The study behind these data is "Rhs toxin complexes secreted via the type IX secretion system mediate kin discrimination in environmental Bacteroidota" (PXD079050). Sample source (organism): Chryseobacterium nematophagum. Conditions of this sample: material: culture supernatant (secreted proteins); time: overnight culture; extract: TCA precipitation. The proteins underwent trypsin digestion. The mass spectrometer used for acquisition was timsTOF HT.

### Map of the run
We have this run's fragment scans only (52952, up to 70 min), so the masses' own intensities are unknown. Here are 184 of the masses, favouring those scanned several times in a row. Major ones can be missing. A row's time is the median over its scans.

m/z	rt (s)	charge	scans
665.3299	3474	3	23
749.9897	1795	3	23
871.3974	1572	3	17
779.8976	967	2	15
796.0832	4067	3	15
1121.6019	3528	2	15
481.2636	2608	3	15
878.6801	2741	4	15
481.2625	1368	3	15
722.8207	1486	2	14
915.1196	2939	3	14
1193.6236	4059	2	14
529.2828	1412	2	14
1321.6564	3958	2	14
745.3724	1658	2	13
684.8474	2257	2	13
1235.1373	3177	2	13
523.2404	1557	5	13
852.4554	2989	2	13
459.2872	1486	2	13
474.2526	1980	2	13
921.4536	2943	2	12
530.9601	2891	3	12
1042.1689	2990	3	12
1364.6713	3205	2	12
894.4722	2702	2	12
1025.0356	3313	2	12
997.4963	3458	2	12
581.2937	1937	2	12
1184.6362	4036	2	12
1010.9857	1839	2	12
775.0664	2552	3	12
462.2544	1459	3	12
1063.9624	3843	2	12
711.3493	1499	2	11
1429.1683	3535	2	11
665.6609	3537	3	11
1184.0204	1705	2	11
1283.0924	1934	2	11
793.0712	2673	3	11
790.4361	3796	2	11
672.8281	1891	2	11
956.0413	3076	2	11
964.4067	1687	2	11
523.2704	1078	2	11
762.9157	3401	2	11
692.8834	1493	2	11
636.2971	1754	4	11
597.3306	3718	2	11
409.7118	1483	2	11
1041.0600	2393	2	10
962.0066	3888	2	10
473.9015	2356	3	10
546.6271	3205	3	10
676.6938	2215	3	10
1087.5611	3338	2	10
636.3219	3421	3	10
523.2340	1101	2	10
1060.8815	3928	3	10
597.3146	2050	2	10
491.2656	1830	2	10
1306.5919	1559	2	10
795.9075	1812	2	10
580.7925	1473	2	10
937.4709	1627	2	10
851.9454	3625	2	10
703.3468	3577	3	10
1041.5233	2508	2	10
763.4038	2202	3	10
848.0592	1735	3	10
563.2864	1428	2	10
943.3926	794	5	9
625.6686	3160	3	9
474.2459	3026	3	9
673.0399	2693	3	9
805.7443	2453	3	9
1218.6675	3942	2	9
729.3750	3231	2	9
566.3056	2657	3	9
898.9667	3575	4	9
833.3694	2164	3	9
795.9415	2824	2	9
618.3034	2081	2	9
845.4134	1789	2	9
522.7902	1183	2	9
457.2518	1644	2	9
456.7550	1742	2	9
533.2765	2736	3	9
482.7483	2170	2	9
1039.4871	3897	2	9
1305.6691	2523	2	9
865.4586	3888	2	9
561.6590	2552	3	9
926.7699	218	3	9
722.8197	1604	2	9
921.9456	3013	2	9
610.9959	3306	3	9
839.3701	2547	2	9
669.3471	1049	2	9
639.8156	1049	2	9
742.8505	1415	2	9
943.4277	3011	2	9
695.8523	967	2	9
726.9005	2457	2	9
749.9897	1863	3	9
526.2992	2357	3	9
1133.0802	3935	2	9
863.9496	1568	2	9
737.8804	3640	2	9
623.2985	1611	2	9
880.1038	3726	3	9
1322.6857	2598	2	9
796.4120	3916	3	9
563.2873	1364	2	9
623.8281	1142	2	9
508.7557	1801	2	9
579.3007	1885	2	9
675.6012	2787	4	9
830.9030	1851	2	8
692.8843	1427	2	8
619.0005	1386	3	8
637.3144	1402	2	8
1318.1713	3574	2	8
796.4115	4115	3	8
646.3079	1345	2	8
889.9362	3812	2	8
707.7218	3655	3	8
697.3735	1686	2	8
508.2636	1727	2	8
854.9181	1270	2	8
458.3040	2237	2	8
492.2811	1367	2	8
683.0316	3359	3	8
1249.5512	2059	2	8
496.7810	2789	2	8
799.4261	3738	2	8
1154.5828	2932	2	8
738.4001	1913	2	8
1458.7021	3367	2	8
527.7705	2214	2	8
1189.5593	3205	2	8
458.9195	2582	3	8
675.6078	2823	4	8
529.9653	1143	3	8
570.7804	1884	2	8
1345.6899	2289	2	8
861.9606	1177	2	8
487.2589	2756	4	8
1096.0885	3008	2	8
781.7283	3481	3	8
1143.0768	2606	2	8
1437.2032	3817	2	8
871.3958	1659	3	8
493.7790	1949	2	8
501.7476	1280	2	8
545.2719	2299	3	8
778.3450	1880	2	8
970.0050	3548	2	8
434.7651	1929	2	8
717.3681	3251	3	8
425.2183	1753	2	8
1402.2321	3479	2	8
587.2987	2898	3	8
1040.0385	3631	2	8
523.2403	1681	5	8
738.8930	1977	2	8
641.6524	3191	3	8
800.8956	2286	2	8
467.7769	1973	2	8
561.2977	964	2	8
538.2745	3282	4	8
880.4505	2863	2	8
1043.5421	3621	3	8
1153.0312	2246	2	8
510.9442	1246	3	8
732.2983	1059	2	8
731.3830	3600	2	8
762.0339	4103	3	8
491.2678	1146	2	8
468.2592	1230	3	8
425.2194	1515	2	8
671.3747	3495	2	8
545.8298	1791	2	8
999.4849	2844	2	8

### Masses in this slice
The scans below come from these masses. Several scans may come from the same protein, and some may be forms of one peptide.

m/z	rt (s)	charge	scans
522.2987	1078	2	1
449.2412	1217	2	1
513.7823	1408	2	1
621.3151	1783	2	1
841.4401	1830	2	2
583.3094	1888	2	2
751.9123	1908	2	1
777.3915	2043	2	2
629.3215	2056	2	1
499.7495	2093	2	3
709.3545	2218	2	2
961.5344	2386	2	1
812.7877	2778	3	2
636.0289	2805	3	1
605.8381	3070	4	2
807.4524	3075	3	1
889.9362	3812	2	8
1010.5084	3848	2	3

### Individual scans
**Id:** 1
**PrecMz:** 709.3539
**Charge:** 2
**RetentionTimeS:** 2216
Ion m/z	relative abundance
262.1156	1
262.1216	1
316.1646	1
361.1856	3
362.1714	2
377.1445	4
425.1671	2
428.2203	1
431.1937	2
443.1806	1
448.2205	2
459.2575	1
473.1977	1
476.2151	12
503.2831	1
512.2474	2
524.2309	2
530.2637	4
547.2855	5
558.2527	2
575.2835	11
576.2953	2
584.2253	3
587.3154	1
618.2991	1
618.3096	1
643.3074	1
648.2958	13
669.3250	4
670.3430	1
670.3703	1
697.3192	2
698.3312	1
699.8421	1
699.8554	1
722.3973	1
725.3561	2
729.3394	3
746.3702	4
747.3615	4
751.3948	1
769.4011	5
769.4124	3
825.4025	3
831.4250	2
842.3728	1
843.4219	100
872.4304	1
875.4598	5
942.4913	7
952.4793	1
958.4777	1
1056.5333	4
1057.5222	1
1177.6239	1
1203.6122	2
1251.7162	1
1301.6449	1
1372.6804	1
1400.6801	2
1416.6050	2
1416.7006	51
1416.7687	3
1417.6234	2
Possible identities:
1. VDFNVPQDDQLK | 99%
Peaks accounted for: 503.2831 -> y4, 618.3096 -> y5, 746.3702 -> y6, 843.4219 -> y7, 942.4913 -> y8, 1056.5333 -> y9, 1203.6122 -> y10, 362.1714 -> b3, 476.2151 -> b4, 575.2835 -> b5, 729.3394 -> y6-NH3, 558.2527 -> b5-NH3, 448.2205 -> a4, 547.2855 -> a5, 361.1856 -> FNV internal, 377.1445 -> DFN internal, 697.3192 -> PQDDQL internal

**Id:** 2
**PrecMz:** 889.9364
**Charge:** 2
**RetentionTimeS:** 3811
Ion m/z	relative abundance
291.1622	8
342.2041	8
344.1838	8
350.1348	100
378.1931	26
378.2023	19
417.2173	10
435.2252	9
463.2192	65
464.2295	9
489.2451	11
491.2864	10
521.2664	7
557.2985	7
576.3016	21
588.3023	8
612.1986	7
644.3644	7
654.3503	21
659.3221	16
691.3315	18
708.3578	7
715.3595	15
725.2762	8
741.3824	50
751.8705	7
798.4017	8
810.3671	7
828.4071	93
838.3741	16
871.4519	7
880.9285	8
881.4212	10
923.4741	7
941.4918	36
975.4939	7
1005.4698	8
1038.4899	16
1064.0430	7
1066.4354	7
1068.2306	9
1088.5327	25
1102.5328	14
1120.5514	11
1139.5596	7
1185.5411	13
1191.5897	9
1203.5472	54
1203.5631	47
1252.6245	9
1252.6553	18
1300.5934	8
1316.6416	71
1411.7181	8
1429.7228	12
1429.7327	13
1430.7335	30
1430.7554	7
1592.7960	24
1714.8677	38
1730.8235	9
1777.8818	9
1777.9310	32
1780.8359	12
Possible identities:
1. DAYILDM[+15.9949]LSSYLSSGK | 99%
Peaks accounted for: 291.1622 -> y3, 378.2023 -> y4, 491.2864 -> y5, 654.3503 -> y6, 741.3824 -> y7, 828.4071 -> y8, 941.4918 -> y9, 1088.5327 -> y10, 1203.5631 -> y11, 1316.6416 -> y12, 1429.7228 -> y13, 715.3595 -> y13++, 1592.7960 -> y14, 350.1348 -> b3, 463.2192 -> b4, 576.3016 -> b5, 691.3315 -> b6, 838.3741 -> b7, 1038.4899 -> b9, 923.4741 -> y9-H2O, 1139.5596 -> y11-CH4SO, 1185.5411 -> y11-H2O, 1411.7181 -> y13-H2O, 435.2252 -> a4, 810.3671 -> a7, 880.9285 -> precursor-H2O++, 881.4212 -> precursor-NH3++, 342.2041 -> ILD internal

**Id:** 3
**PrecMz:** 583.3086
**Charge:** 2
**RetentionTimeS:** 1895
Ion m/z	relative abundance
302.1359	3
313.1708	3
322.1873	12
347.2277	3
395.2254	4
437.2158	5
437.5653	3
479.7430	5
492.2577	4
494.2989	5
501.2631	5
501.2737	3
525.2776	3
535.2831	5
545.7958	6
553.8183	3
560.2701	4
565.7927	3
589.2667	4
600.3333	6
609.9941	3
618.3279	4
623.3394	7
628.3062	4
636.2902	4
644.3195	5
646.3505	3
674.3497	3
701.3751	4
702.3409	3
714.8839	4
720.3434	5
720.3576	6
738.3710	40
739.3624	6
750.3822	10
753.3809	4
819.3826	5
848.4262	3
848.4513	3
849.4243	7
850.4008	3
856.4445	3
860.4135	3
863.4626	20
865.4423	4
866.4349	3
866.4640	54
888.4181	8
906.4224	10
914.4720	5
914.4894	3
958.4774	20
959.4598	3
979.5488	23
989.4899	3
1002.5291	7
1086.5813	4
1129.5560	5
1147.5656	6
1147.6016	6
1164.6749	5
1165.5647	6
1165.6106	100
Possible identities:
1. GEIKDEFSLK | 99%
Peaks accounted for: 347.2277 -> y3, 494.2989 -> y4, 623.3394 -> y5, 738.3710 -> y6, 866.4640 -> y7, 979.5488 -> y8, 819.3826 -> b7, 906.4224 -> b8, 720.3576 -> y6-H2O, 848.4513 -> y7-H2O, 545.7958 -> y9-H2O++, 888.4181 -> b8-H2O, 1165.6106 -> precursor

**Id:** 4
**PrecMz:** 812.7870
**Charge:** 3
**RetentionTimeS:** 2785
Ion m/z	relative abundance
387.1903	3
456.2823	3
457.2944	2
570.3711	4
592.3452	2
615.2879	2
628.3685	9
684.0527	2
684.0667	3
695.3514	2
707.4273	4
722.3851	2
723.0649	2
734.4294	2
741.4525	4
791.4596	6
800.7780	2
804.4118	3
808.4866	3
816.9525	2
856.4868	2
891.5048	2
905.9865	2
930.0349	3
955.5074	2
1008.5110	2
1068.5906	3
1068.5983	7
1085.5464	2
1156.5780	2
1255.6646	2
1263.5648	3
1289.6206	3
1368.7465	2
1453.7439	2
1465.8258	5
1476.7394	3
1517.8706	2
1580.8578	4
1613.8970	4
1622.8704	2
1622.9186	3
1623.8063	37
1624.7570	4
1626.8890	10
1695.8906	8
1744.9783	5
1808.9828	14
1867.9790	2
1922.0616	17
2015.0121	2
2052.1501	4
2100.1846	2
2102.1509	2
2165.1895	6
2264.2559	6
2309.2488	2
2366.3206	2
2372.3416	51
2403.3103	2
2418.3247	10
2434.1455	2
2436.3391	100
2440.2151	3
Possible identities:
1. ATVDKILDDGGAVILM[+15.9949]THLGRPK | 99%
Peaks accounted for: 457.2944 -> y4, 570.3711 -> y5, 707.4273 -> y6, 808.4866 -> y7, 955.5074 -> y8, 1068.5983 -> y9, 1465.8258 -> y14, 1580.8578 -> y15, 1695.8906 -> y16, 1808.9828 -> y17, 1922.0616 -> y18, 2165.1895 -> y20, 2264.2559 -> y21, 387.1903 -> b4, 628.3685 -> b6, 741.4525 -> b7, 856.4868 -> b8, 1085.5464 -> b11, 1156.5780 -> b12, 1255.6646 -> b13, 1368.7465 -> b14, 791.4596 -> y7-NH3, 1744.9783 -> y17-CH4SO, 2436.3391 -> precursor, 456.2823 -> VDKI internal

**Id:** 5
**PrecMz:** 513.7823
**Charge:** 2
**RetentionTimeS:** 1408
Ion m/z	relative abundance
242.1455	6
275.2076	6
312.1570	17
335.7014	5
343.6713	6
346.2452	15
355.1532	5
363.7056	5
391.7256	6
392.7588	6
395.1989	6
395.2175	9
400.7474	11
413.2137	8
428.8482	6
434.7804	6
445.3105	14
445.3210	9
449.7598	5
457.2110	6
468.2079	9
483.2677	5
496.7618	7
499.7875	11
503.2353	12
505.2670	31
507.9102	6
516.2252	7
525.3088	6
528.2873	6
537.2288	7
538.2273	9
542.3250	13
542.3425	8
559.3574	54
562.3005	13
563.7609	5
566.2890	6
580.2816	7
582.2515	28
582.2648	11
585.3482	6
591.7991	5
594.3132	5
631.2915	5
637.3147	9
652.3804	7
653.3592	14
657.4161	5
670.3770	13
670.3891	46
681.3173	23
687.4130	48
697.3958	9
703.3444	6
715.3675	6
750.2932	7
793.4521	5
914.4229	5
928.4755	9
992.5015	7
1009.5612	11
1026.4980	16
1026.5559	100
Possible identities:
1. [-17.0265]-QDIQNVAKK | 99%
Peaks accounted for: 275.2076 -> y2, 346.2452 -> y3, 445.3105 -> y4, 559.3574 -> y5, 687.4130 -> y6, 400.7474 -> y7++, 468.2079 -> b4, 582.2515 -> b5, 681.3173 -> b6, 542.3250 -> y5-NH3, 670.3891 -> y6-NH3, 335.7014 -> y6-NH3++, 449.7598 -> y8-NH3++, 312.1570 -> a3, 505.2670 -> precursor-NH3++, 1026.5559 -> precursor, 413.2137 -> QNVA internal

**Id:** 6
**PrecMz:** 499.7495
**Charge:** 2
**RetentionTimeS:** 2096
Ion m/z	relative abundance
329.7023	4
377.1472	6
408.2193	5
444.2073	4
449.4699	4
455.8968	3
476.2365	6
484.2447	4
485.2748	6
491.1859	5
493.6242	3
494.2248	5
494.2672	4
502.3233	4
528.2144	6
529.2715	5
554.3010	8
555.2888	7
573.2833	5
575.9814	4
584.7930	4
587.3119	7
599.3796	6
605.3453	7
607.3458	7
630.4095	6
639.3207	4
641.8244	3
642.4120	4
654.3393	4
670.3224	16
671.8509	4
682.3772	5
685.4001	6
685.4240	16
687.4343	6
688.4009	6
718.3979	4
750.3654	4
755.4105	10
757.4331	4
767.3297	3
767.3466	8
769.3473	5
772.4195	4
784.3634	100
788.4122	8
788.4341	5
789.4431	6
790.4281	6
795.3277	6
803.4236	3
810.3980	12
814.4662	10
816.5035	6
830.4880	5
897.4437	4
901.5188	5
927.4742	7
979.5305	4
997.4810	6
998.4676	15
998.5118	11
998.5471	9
Possible identities:
1. TINDFNFK | 99%
Peaks accounted for: 408.2193 -> y3, 555.2888 -> y4, 670.3224 -> y5, 784.3634 -> y6, 897.4437 -> y7, 444.2073 -> b4, 767.3297 -> y6-NH3, 377.1472 -> NDF internal, 491.1859 -> NDFN internal

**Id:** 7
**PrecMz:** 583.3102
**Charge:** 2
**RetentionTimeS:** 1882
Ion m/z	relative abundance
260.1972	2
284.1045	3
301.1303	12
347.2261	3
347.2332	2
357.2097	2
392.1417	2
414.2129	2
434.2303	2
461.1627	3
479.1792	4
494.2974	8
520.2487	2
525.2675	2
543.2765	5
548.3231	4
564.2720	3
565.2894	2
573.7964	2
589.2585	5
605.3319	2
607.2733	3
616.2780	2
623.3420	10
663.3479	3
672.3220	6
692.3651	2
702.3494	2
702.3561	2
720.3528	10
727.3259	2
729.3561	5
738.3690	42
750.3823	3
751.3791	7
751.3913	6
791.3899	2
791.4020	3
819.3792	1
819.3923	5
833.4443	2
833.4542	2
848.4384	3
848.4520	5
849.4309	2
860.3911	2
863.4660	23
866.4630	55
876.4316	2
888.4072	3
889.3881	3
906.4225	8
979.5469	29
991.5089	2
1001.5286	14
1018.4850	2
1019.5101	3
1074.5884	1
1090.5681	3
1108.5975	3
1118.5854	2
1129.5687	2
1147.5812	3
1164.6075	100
The same precursor as scan 3 and at about the same time. Recurring here: scan 3's b7, b8, y3, y4, y5, y6, y7 and y8.
Possible identities:
1. GEIKDEFSLK | 99%
Peaks accounted for: 260.1972 -> y2, 347.2261 -> y3, 494.2974 -> y4, 623.3420 -> y5, 738.3690 -> y6, 866.4630 -> y7, 979.5469 -> y8, 1108.5975 -> y9, 543.2765 -> b5, 672.3220 -> b6, 819.3923 -> b7, 906.4225 -> b8, 1019.5101 -> b9, 605.3319 -> y5-H2O, 720.3528 -> y6-H2O, 848.4520 -> y7-H2O, 849.4309 -> y7-NH3, 525.2675 -> b5-H2O, 888.4072 -> b8-H2O, 889.3881 -> b8-NH3, 791.3899 -> a7, 991.5089 -> a9, 479.1792 -> DEFS internal

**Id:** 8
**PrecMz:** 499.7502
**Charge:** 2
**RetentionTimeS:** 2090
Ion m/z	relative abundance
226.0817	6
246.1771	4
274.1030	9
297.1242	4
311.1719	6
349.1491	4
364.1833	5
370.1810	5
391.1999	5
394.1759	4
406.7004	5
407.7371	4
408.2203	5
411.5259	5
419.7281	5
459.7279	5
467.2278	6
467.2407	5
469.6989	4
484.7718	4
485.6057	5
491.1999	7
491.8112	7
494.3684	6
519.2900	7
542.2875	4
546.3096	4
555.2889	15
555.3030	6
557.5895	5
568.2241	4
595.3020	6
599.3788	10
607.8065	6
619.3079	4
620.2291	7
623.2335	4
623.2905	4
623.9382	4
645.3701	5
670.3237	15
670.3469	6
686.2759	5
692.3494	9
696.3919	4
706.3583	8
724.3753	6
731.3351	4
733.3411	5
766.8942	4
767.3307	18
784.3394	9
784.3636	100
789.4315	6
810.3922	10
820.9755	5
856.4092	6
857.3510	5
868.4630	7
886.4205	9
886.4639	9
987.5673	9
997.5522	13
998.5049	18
Same precursor as scan 6 and at about the same time. The peaks in common include scan 6's y3, y4, y5 and y6.
Possible identities:
1. TINDFNFK | 99%
Peaks accounted for: 408.2203 -> y3, 555.2889 -> y4, 670.3237 -> y5, 784.3636 -> y6, 391.1999 -> y3-NH3, 767.3307 -> y6-NH3, 311.1719 -> b3-H2O

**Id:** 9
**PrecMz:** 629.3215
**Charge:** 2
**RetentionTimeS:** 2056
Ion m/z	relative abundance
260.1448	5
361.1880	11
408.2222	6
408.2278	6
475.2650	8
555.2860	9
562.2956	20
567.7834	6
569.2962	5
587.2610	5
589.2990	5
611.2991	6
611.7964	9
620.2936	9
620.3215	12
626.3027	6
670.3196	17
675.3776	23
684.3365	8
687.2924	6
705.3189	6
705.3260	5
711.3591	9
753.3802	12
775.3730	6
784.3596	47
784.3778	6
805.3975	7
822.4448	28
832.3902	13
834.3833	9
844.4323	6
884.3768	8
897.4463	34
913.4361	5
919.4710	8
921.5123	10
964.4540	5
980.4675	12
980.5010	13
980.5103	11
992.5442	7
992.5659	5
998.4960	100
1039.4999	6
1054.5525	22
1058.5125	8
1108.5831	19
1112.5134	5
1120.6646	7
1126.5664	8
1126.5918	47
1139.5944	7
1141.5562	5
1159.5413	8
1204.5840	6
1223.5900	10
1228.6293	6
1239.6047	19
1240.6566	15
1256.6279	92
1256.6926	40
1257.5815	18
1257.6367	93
Relative to scan 8, this peptide measures about 259.14 Da heavier. Shared peaks include scan 8's y3, y4, y5 and y6.
Possible identities:
1. MKTINDFNFK | 99%
Peaks accounted for: 408.2222 -> y3, 555.2860 -> y4, 670.3196 -> y5, 784.3596 -> y6, 897.4463 -> y7, 998.4960 -> y8, 1126.5918 -> y9, 260.1448 -> b2, 361.1880 -> b3, 964.4540 -> b8, 980.4675 -> y8-H2O, 1108.5831 -> y9-H2O, 832.3902 -> b7-H2O, 620.3215 -> precursor-H2O++, 1257.6367 -> precursor

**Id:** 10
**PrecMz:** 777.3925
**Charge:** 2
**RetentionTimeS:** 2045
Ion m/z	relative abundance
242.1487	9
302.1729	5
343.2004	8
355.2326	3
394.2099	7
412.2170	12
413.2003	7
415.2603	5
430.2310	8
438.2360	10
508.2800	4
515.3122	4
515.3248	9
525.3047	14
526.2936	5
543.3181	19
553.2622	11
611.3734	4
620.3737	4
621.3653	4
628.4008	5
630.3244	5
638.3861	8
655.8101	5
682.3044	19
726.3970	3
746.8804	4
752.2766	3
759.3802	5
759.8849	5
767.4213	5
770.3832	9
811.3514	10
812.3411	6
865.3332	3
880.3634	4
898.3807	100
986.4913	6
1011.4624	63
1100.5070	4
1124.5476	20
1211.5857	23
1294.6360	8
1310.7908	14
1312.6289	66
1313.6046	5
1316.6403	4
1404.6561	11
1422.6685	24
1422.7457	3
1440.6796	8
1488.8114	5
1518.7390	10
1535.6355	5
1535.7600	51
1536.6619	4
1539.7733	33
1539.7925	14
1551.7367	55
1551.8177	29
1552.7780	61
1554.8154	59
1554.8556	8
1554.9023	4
Possible identities:
1. LQTSLISEEDYQK | 99%
Peaks accounted for: 438.2360 -> y3, 553.2622 -> y4, 682.3044 -> y5, 811.3514 -> y6, 898.3807 -> y7, 1011.4624 -> y8, 1124.5476 -> y9, 1211.5857 -> y10, 1312.6289 -> y11, 1440.6796 -> y12, 242.1487 -> b2, 343.2004 -> b3, 430.2310 -> b4, 543.3181 -> b5, 880.3634 -> y7-H2O, 1422.6685 -> y12-H2O, 412.2170 -> b4-H2O, 413.2003 -> b4-NH3, 525.3047 -> b5-H2O, 526.2936 -> b5-NH3, 638.3861 -> b6-H2O, 726.3970 -> b7-NH3, 302.1729 -> TSL internal

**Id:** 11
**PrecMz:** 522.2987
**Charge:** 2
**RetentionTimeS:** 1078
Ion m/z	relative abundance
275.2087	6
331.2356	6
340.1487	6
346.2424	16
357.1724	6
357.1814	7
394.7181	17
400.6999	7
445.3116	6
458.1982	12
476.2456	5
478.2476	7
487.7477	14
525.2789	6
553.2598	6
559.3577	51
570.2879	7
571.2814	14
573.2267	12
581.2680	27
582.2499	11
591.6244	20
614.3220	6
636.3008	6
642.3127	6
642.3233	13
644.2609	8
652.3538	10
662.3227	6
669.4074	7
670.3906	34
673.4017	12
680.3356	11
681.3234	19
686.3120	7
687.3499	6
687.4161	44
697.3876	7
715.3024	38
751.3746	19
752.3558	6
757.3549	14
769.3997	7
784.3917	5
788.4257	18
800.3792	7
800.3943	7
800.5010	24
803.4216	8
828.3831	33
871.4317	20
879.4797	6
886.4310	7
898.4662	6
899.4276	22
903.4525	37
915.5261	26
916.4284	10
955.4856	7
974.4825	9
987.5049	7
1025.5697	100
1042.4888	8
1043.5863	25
Against scan 5, this peptide measures about 17.03 Da heavier. The peaks in common include that scan's y2, y3, y4, y5 and y6.
Possible identities:
1. QDIQNVAKK | 99%
Peaks accounted for: 275.2087 -> y2, 346.2424 -> y3, 445.3116 -> y4, 559.3577 -> y5, 687.4161 -> y6, 800.5010 -> y7, 915.5261 -> y8, 357.1724 -> b3, 670.3906 -> y6-NH3, 340.1487 -> b3-NH3, 581.2680 -> b5-H2O, 582.2499 -> b5-NH3, 680.3356 -> b6-H2O, 681.3234 -> b6-NH3, 751.3746 -> b7-H2O, 752.3558 -> b7-NH3, 879.4797 -> b8-H2O, 1043.5863 -> precursor

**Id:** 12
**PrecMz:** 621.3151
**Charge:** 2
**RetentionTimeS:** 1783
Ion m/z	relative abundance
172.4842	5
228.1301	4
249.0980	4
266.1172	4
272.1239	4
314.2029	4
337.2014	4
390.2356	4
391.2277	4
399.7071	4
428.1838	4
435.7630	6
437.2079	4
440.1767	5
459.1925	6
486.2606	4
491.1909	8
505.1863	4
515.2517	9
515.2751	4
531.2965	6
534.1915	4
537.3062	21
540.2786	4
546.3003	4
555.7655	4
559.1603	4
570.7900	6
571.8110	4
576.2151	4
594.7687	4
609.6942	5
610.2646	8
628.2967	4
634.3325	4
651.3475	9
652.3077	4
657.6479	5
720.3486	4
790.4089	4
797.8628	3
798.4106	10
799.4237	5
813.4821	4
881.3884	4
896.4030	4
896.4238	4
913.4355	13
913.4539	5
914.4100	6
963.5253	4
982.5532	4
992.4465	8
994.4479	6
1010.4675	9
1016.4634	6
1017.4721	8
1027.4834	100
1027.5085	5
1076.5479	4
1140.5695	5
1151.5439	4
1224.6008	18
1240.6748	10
Relative to scan 8, this peptide measures about 243.13 Da heavier. Shifted by that mass: that scan's y3 to 651.3475 (y5 here), y4 to 798.4106 (y6 here), y5 to 913.4355 (y7 here), y6 to 1027.4834 (y8 here).
Possible identities:
1. TINDFNFKDK | 99%
Peaks accounted for: 390.2356 -> y3, 537.3062 -> y4, 651.3475 -> y5, 798.4106 -> y6, 399.7071 -> y6++, 913.4355 -> y7, 1027.4834 -> y8, 1140.5695 -> y9, 570.7900 -> y9++, 896.4238 -> y7-NH3, 1010.4675 -> y8-NH3, 491.1909 -> NDFN internal

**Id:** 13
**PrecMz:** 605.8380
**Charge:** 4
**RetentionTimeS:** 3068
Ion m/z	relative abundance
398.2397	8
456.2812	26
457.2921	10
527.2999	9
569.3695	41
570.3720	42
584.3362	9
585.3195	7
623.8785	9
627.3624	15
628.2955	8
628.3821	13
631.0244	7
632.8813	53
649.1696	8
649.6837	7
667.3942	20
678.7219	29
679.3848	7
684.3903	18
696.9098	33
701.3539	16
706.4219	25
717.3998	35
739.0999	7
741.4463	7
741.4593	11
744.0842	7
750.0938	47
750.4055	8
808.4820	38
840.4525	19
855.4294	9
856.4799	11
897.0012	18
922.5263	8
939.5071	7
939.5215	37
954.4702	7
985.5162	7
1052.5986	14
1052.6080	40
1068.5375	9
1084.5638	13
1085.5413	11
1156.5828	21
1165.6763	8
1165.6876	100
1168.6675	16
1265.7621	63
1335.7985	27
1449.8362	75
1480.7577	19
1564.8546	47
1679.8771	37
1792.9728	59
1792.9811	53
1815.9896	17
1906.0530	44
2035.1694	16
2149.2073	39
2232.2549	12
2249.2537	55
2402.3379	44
Against scan 4, the neutral mass is about 16.02 Da lighter. Recurring here: that scan's b7, b8, b11, b12, y4, y5 and y7. Shifted by that mass: that scan's y14 to 1449.8362, y15 to 1564.8546, y16 to 1679.8771, y17 to 1792.9728, y18 to 1906.0530.
Possible identities:
1. ATVDKILDDGGAVILMTHLGRPK | 99%
Peaks accounted for: 457.2921 -> y4, 570.3720 -> y5, 808.4820 -> y7, 939.5215 -> y8, 1052.6080 -> y9, 1165.6876 -> y10, 632.8813 -> y11++, 1335.7985 -> y12, 696.9098 -> y13++, 1449.8362 -> y14, 1564.8546 -> y15, 1679.8771 -> y16, 840.4525 -> y16++, 1792.9728 -> y17, 897.0012 -> y17++, 1906.0530 -> y18, 678.7219 -> y19+++, 2149.2073 -> y20, 750.0938 -> y21+++, 741.4463 -> b7, 856.4799 -> b8, 1085.5413 -> b11, 1156.5828 -> b12, 623.8785 -> y11-H2O++, 954.4702 -> b9-NH3, 1068.5375 -> b11-NH3, 456.2812 -> VDKI internal

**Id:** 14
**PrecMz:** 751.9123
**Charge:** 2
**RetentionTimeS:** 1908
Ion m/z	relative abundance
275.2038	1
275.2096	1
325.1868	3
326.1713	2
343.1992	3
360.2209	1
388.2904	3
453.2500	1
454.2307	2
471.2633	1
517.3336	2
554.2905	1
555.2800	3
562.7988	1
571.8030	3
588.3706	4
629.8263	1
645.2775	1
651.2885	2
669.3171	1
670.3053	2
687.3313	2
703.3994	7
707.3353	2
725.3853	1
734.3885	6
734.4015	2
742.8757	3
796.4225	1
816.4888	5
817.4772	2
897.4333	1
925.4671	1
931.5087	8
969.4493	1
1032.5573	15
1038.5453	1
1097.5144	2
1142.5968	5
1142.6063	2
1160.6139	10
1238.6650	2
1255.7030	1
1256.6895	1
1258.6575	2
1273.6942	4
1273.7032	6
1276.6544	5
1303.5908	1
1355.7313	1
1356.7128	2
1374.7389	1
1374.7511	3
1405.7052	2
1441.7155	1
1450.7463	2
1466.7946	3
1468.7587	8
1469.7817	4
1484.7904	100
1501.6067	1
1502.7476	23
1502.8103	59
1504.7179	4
Possible identities:
1. QTLQTDIDAEIKK | 99%
Peaks accounted for: 275.2096 -> y2, 388.2904 -> y3, 517.3336 -> y4, 588.3706 -> y5, 703.3994 -> y6, 816.4888 -> y7, 931.5087 -> y8, 1032.5573 -> y9, 1160.6139 -> y10, 1273.7032 -> y11, 1374.7511 -> y12, 343.1992 -> b3, 471.2633 -> b4, 687.3313 -> b6, 1356.7128 -> b12, 1142.6063 -> y10-H2O, 571.8030 -> y10-H2O++, 1255.7030 -> y11-H2O, 1256.6895 -> y11-NH3, 325.1868 -> b3-H2O, 326.1713 -> b3-NH3, 453.2500 -> b4-H2O, 454.2307 -> b4-NH3, 554.2905 -> b5-H2O, 555.2800 -> b5-NH3, 669.3171 -> b6-H2O, 670.3053 -> b6-NH3, 897.4333 -> b8-H2O, 969.4493 -> b9-NH3, 1097.5144 -> b10-H2O, 1502.8103 -> precursor

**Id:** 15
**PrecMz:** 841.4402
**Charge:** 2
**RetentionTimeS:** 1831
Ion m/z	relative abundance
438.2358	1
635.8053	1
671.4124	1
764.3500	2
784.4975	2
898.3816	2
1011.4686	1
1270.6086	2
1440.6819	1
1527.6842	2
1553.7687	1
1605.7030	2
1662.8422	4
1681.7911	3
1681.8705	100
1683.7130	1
Compared with scan 10, this peptide measures about 128.10 Da heavier. The peaks in common include scan 10's y3, y7, y8 and y12. Moved by the same mass: scan 10's b5 to 671.4124 (b6 here).
Possible identities:
1. KLQTSLISEEDYQK | 90%
Peaks accounted for: 438.2358 -> y3, 898.3816 -> y7, 1011.4686 -> y8, 1440.6819 -> y12, 1553.7687 -> y13, 671.4124 -> b6, 784.4975 -> b7, 1681.8705 -> precursor

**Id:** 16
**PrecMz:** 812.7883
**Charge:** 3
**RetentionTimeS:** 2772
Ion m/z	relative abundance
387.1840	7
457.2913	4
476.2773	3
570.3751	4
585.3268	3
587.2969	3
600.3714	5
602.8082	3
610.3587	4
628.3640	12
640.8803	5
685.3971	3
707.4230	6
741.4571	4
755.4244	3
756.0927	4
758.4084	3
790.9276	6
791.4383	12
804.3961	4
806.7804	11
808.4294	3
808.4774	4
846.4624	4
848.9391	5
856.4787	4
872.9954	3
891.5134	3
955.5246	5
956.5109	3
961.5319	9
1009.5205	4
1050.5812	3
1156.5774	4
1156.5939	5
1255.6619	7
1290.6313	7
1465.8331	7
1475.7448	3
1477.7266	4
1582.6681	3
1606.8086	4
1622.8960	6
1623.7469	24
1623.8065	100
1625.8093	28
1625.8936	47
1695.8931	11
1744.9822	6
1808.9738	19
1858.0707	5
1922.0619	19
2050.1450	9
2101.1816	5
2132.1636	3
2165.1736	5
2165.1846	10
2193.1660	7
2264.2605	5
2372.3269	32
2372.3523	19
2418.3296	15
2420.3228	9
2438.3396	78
Same precursor as scan 4 and at about the same time. Shared peaks include scan 4's y7, y8, y14, y16, y17, y18, y20 and y21.
Possible identities:
1. ATVDKILDDGGAVILM[+15.9949]THLGRPK | 99%
Peaks accounted for: 457.2913 -> y4, 570.3751 -> y5, 707.4230 -> y6, 808.4774 -> y7, 955.5246 -> y8, 640.8803 -> y11++, 1465.8331 -> y14, 790.9276 -> y15++, 1695.8931 -> y16, 1808.9738 -> y17, 1922.0619 -> y18, 961.5319 -> y18++, 2050.1450 -> y19, 2165.1736 -> y20, 2264.2605 -> y21, 755.4244 -> y21+++, 387.1840 -> b4, 628.3640 -> b6, 741.4571 -> b7, 856.4787 -> b8, 1156.5774 -> b12, 1255.6619 -> b13, 2193.1660 -> b21, 791.4383 -> y7-NH3, 891.5134 -> y8-CH4SO, 1050.5812 -> y9-H2O, 1744.9822 -> y17-CH4SO, 2101.1816 -> y20-CH4SO, 610.3587 -> b6-H2O, 600.3714 -> a6, 806.7804 -> precursor-H2O+++

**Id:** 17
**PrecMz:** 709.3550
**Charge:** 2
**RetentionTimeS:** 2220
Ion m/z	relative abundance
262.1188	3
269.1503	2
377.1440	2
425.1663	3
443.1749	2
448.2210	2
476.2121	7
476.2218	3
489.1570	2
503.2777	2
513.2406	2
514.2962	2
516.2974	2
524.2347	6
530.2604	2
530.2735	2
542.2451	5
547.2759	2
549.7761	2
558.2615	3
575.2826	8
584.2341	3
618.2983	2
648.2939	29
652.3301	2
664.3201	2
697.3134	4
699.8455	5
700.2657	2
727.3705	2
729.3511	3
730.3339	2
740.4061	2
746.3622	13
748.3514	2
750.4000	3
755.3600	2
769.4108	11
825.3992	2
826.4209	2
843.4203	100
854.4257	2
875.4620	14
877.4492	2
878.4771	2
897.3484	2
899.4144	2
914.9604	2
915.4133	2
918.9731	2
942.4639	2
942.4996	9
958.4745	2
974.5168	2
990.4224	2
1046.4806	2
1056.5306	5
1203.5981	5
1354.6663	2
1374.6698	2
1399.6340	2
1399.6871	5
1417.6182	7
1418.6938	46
The same precursor as scan 1 and at about the same time. The peaks in common include scan 1's b5, y4, y5, y6, y7, y8, y9 and y10.
Possible identities:
1. VDFNVPQDDQLK | 99%
Peaks accounted for: 503.2777 -> y4, 618.2983 -> y5, 746.3622 -> y6, 843.4203 -> y7, 942.4996 -> y8, 1056.5306 -> y9, 1203.5981 -> y10, 476.2121 -> b4, 575.2826 -> b5, 915.4133 -> b8, 729.3511 -> y6-NH3, 825.3992 -> y7-H2O, 558.2615 -> b5-NH3, 448.2210 -> a4, 262.1188 -> FN internal, 377.1440 -> DFN internal, 697.3134 -> PQDDQL internal

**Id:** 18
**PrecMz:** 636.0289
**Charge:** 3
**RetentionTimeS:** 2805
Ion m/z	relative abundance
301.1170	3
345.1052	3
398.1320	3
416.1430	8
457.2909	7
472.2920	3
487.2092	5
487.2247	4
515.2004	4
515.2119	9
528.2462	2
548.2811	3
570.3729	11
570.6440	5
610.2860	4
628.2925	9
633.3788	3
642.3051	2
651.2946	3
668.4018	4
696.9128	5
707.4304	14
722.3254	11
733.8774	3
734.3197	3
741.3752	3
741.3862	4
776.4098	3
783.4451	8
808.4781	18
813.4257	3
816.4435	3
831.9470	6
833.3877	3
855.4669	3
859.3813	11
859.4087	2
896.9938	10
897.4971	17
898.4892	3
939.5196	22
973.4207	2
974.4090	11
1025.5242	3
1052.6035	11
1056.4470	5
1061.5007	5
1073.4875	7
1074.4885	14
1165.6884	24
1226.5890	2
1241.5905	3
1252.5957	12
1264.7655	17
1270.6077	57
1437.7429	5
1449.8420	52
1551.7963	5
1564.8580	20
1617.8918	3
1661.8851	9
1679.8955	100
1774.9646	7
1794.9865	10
Relative to scan 13, the neutral mass is about 514.26 Da lighter. Recurring here: that scan's y8, y9, y10, y13++, y14, y15, y16 and y17++.
Possible identities:
1. ILDDGGAVILMTHLGRPK | 99%
Peaks accounted for: 457.2909 -> y4, 570.3729 -> y5, 707.4304 -> y6, 808.4781 -> y7, 939.5196 -> y8, 1052.6035 -> y9, 1165.6884 -> y10, 1264.7655 -> y11, 668.4018 -> y12++, 696.9128 -> y13++, 1449.8420 -> y14, 1564.8580 -> y15, 1679.8955 -> y16, 896.9938 -> y17++, 642.3051 -> b7, 741.3752 -> b8, 831.9470 -> b16++, 1661.8851 -> y16-H2O, 1774.9646 -> y17-H2O, 301.1170 -> DGGA internal, 345.1052 -> DDGG internal, 897.4971 -> y17++ iso1

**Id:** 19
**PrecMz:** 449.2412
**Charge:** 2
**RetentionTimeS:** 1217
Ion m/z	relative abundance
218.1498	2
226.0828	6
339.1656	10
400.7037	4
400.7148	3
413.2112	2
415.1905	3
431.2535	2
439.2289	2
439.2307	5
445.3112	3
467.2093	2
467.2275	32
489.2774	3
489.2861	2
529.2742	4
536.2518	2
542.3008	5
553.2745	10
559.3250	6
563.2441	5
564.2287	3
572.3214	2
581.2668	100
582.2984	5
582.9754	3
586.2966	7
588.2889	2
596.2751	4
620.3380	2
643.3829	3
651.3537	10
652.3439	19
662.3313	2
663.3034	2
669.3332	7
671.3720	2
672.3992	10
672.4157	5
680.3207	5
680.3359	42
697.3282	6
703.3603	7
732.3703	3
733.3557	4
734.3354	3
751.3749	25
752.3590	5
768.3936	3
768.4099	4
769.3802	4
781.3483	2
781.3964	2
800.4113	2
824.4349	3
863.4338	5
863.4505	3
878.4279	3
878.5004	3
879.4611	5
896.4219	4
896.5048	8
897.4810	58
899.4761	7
Possible identities:
1. QD[-18.0106]IQNVAK | 85%
Peaks accounted for: 218.1498 -> y2, 431.2535 -> y4, 559.3250 -> y5, 672.3992 -> y6, 226.0828 -> b2, 339.1656 -> b3, 467.2275 -> b4, 581.2668 -> b5, 680.3359 -> b6, 751.3749 -> b7, 542.3008 -> y5-NH3, 662.3313 -> b6-H2O, 663.3034 -> b6-NH3, 733.3557 -> b7-H2O, 734.3354 -> b7-NH3, 439.2289 -> a4, 553.2745 -> a5, 652.3439 -> a6, 897.4810 -> precursor, 413.2112 -> QNVA internal

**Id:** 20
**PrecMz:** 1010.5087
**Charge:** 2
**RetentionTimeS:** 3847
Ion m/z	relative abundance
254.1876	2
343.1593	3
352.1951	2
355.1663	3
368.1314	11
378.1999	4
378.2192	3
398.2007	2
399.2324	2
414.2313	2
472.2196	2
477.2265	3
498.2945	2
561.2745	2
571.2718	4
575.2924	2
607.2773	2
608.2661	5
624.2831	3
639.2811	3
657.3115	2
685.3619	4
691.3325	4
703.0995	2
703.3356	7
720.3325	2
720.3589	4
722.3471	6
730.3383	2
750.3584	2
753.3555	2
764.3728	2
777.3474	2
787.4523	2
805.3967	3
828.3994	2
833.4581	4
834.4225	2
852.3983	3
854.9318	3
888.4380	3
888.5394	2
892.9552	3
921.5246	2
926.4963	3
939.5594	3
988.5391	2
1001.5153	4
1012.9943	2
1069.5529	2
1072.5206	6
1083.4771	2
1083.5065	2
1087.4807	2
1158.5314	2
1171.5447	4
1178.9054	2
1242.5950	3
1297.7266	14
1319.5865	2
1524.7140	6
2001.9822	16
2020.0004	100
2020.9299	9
Possible identities:
1. EKDAYILDMLSSYLSSGK | 90%
Peaks accounted for: 378.1999 -> y4, 828.3994 -> y8, 1072.5206 -> y10, 607.2773 -> b5, 720.3589 -> b6, 355.1663 -> b3-H2O, 703.3356 -> b6-NH3, 1001.5153 -> precursor-H2O++, 2020.0004 -> precursor

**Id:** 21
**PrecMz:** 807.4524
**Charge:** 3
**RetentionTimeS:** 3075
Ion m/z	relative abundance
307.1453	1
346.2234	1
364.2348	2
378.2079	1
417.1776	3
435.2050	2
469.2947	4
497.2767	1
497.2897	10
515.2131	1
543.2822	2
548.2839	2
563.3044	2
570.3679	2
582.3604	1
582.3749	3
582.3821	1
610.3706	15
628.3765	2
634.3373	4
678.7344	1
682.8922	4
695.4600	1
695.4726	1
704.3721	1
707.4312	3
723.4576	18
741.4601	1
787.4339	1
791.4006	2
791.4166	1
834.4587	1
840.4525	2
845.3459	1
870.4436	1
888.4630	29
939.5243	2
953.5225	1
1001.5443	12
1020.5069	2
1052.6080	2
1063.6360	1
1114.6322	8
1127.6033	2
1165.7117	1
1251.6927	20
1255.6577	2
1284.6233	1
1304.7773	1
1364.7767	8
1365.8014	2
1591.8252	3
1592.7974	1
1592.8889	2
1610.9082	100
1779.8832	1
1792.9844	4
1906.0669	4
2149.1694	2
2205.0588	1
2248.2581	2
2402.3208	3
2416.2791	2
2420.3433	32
Same neutral mass as scan 13, at another charge and at about the same time. The peaks in common include that scan's b7, y5, y8, y9, y16++, y17, y18 and y20.
Possible identities:
1. ATVDKILDDGGAVILMTHLGRPK | 99%
Peaks accounted for: 570.3679 -> y5, 707.4312 -> y6, 939.5243 -> y8, 1052.6080 -> y9, 840.4525 -> y16++, 1792.9844 -> y17, 1906.0669 -> y18, 953.5225 -> y18++, 2149.1694 -> y20, 2248.2581 -> y21, 628.3765 -> b6, 741.4601 -> b7, 543.2822 -> b11++, 1255.6577 -> b13, 497.2767 -> b5-H2O, 2420.3433 -> precursor
Probable co-eluting peptide: FVLHLLPSGVLQC[+57.0215]K, charge 2, m/z 805.96; its peaks: 307.1453 -> y2, 435.2050 -> y3, 497.2897 -> b4, 610.3706 -> b5, 723.4576 -> b6, 791.4166 -> y7, 888.4630 -> y8, 1001.5443 -> y9, 1063.6360 -> b10, 1114.6322 -> y10, 1251.6927 -> y11, 1304.7773 -> b12, 1364.7767 -> y12

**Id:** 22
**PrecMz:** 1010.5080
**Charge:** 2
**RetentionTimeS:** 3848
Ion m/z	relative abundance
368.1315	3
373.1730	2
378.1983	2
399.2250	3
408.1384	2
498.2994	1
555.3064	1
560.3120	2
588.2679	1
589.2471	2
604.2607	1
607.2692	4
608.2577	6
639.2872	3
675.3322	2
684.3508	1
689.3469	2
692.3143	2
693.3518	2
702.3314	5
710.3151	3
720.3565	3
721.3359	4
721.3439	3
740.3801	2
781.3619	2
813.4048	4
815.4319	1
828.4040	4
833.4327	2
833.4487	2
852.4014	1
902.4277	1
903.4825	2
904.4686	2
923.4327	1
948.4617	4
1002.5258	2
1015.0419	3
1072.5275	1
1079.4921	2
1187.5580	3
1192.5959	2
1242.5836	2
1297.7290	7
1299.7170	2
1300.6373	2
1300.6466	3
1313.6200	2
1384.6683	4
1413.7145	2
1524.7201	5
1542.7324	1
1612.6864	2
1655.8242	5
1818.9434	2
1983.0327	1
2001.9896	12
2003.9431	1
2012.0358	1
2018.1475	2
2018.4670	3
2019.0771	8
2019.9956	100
Same precursor as scan 20 and at about the same time. Recurring here: that scan's b5, b6, y4, y8 and y10.
Possible identities:
1. EKDAYILDMLSSYLSSGK | 90%
Peaks accounted for: 378.1983 -> y4, 828.4040 -> y8, 1072.5275 -> y10, 1187.5580 -> y11, 1300.6466 -> y12, 1413.7145 -> y13, 373.1730 -> b3, 607.2692 -> b5, 720.3565 -> b6, 833.4327 -> b7, 948.4617 -> b8, 1079.4921 -> b9, 1192.5959 -> b10, 589.2471 -> b5-H2O, 702.3314 -> b6-H2O, 815.4319 -> b7-H2O, 813.4048 -> b14-NH3++, 2019.9956 -> precursor

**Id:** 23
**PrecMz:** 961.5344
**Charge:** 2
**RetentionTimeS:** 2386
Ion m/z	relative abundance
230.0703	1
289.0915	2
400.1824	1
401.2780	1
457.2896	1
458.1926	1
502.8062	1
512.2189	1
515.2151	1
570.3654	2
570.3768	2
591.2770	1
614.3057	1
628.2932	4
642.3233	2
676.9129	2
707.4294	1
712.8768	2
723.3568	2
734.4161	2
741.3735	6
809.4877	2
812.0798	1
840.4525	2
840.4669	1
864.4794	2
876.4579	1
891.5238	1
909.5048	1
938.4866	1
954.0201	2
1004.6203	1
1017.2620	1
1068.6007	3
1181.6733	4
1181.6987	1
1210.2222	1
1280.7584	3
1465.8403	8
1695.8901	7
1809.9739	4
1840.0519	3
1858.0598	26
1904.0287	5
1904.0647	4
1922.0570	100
Relative to scan 18, this peptide measures about 15.99 Da heavier. The peaks in common include scan 18's b8, y4, y5 and y6. Shifted by that mass: that scan's y9 to 1068.6007, y10 to 1181.6733, y11 to 1280.7584, y14 to 1465.8403, y16 to 1695.8901.
Possible identities:
1. ILDDGGAVILM[+15.9949]THLGRPK | 90%
Peaks accounted for: 457.2896 -> y4, 570.3768 -> y5, 707.4294 -> y6, 1068.6007 -> y9, 1181.6733 -> y10, 1280.7584 -> y11, 1465.8403 -> y14, 1695.8901 -> y16, 741.3735 -> b8, 891.5238 -> y8-CH4SO, 938.4866 -> y8-NH3, 723.3568 -> b8-H2O, 1922.0570 -> precursor

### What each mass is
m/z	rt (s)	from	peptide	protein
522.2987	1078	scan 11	QDIQNVAKK	Insulinase family protein (A0A3M7LA97)
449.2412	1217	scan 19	QD[-18.0106]IQNVAK	Insulinase family protein (A0A3M7LA97)
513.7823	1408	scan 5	[-17.0265]-QDIQNVAKK	Insulinase family protein (A0A3M7LA97)
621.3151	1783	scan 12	TINDFNFKDK	pgk
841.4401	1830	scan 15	KLQTSLISEEDYQK	Insulinase family protein (A0A3M7LA97)
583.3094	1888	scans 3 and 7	GEIKDEFSLK	pgk
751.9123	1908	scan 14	QTLQTDIDAEIKK	Insulinase family protein (A0A3M7LA97)
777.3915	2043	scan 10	LQTSLISEEDYQK	Insulinase family protein (A0A3M7LA97)
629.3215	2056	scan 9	MKTINDFNFK	pgk
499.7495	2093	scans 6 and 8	TINDFNFK	pgk
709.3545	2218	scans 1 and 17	VDFNVPQDDQLK	pgk
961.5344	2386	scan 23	ILDDGGAVILM[+15.9949]THLGRPK	pgk
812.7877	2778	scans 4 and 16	ATVDKILDDGGAVILM[+15.9949]THLGRPK	pgk
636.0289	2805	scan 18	ILDDGGAVILMTHLGRPK	pgk
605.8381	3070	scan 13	ATVDKILDDGGAVILMTHLGRPK	pgk
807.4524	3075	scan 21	ATVDKILDDGGAVILMTHLGRPK	pgk
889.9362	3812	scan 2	DAYILDM[+15.9949]LSSYLSSGK	Insulinase family protein (A0A3M7LA97)
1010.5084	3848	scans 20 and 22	EKDAYILDMLSSYLSSGK	Insulinase family protein (A0A3M7LA97)

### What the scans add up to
- Scans 1, 3, 4, 6, 7, 8, 9, 12, 13, 16, 17, 18, 21 and 23: 7 peptides of Phosphoglycerate kinase (pgk, A0A3M7LE31). These scans cover residues 1-12, 18-29 and 41-73 of its 396 residues.
- Scans 2, 5, 10, 11, 14, 15, 19, 20 and 22: 7 peptides of Insulinase family protein (D1632_15185, A0A3M7LA97). These scans cover residues 277-294, 338-363 and 412-420 of its 437 residues.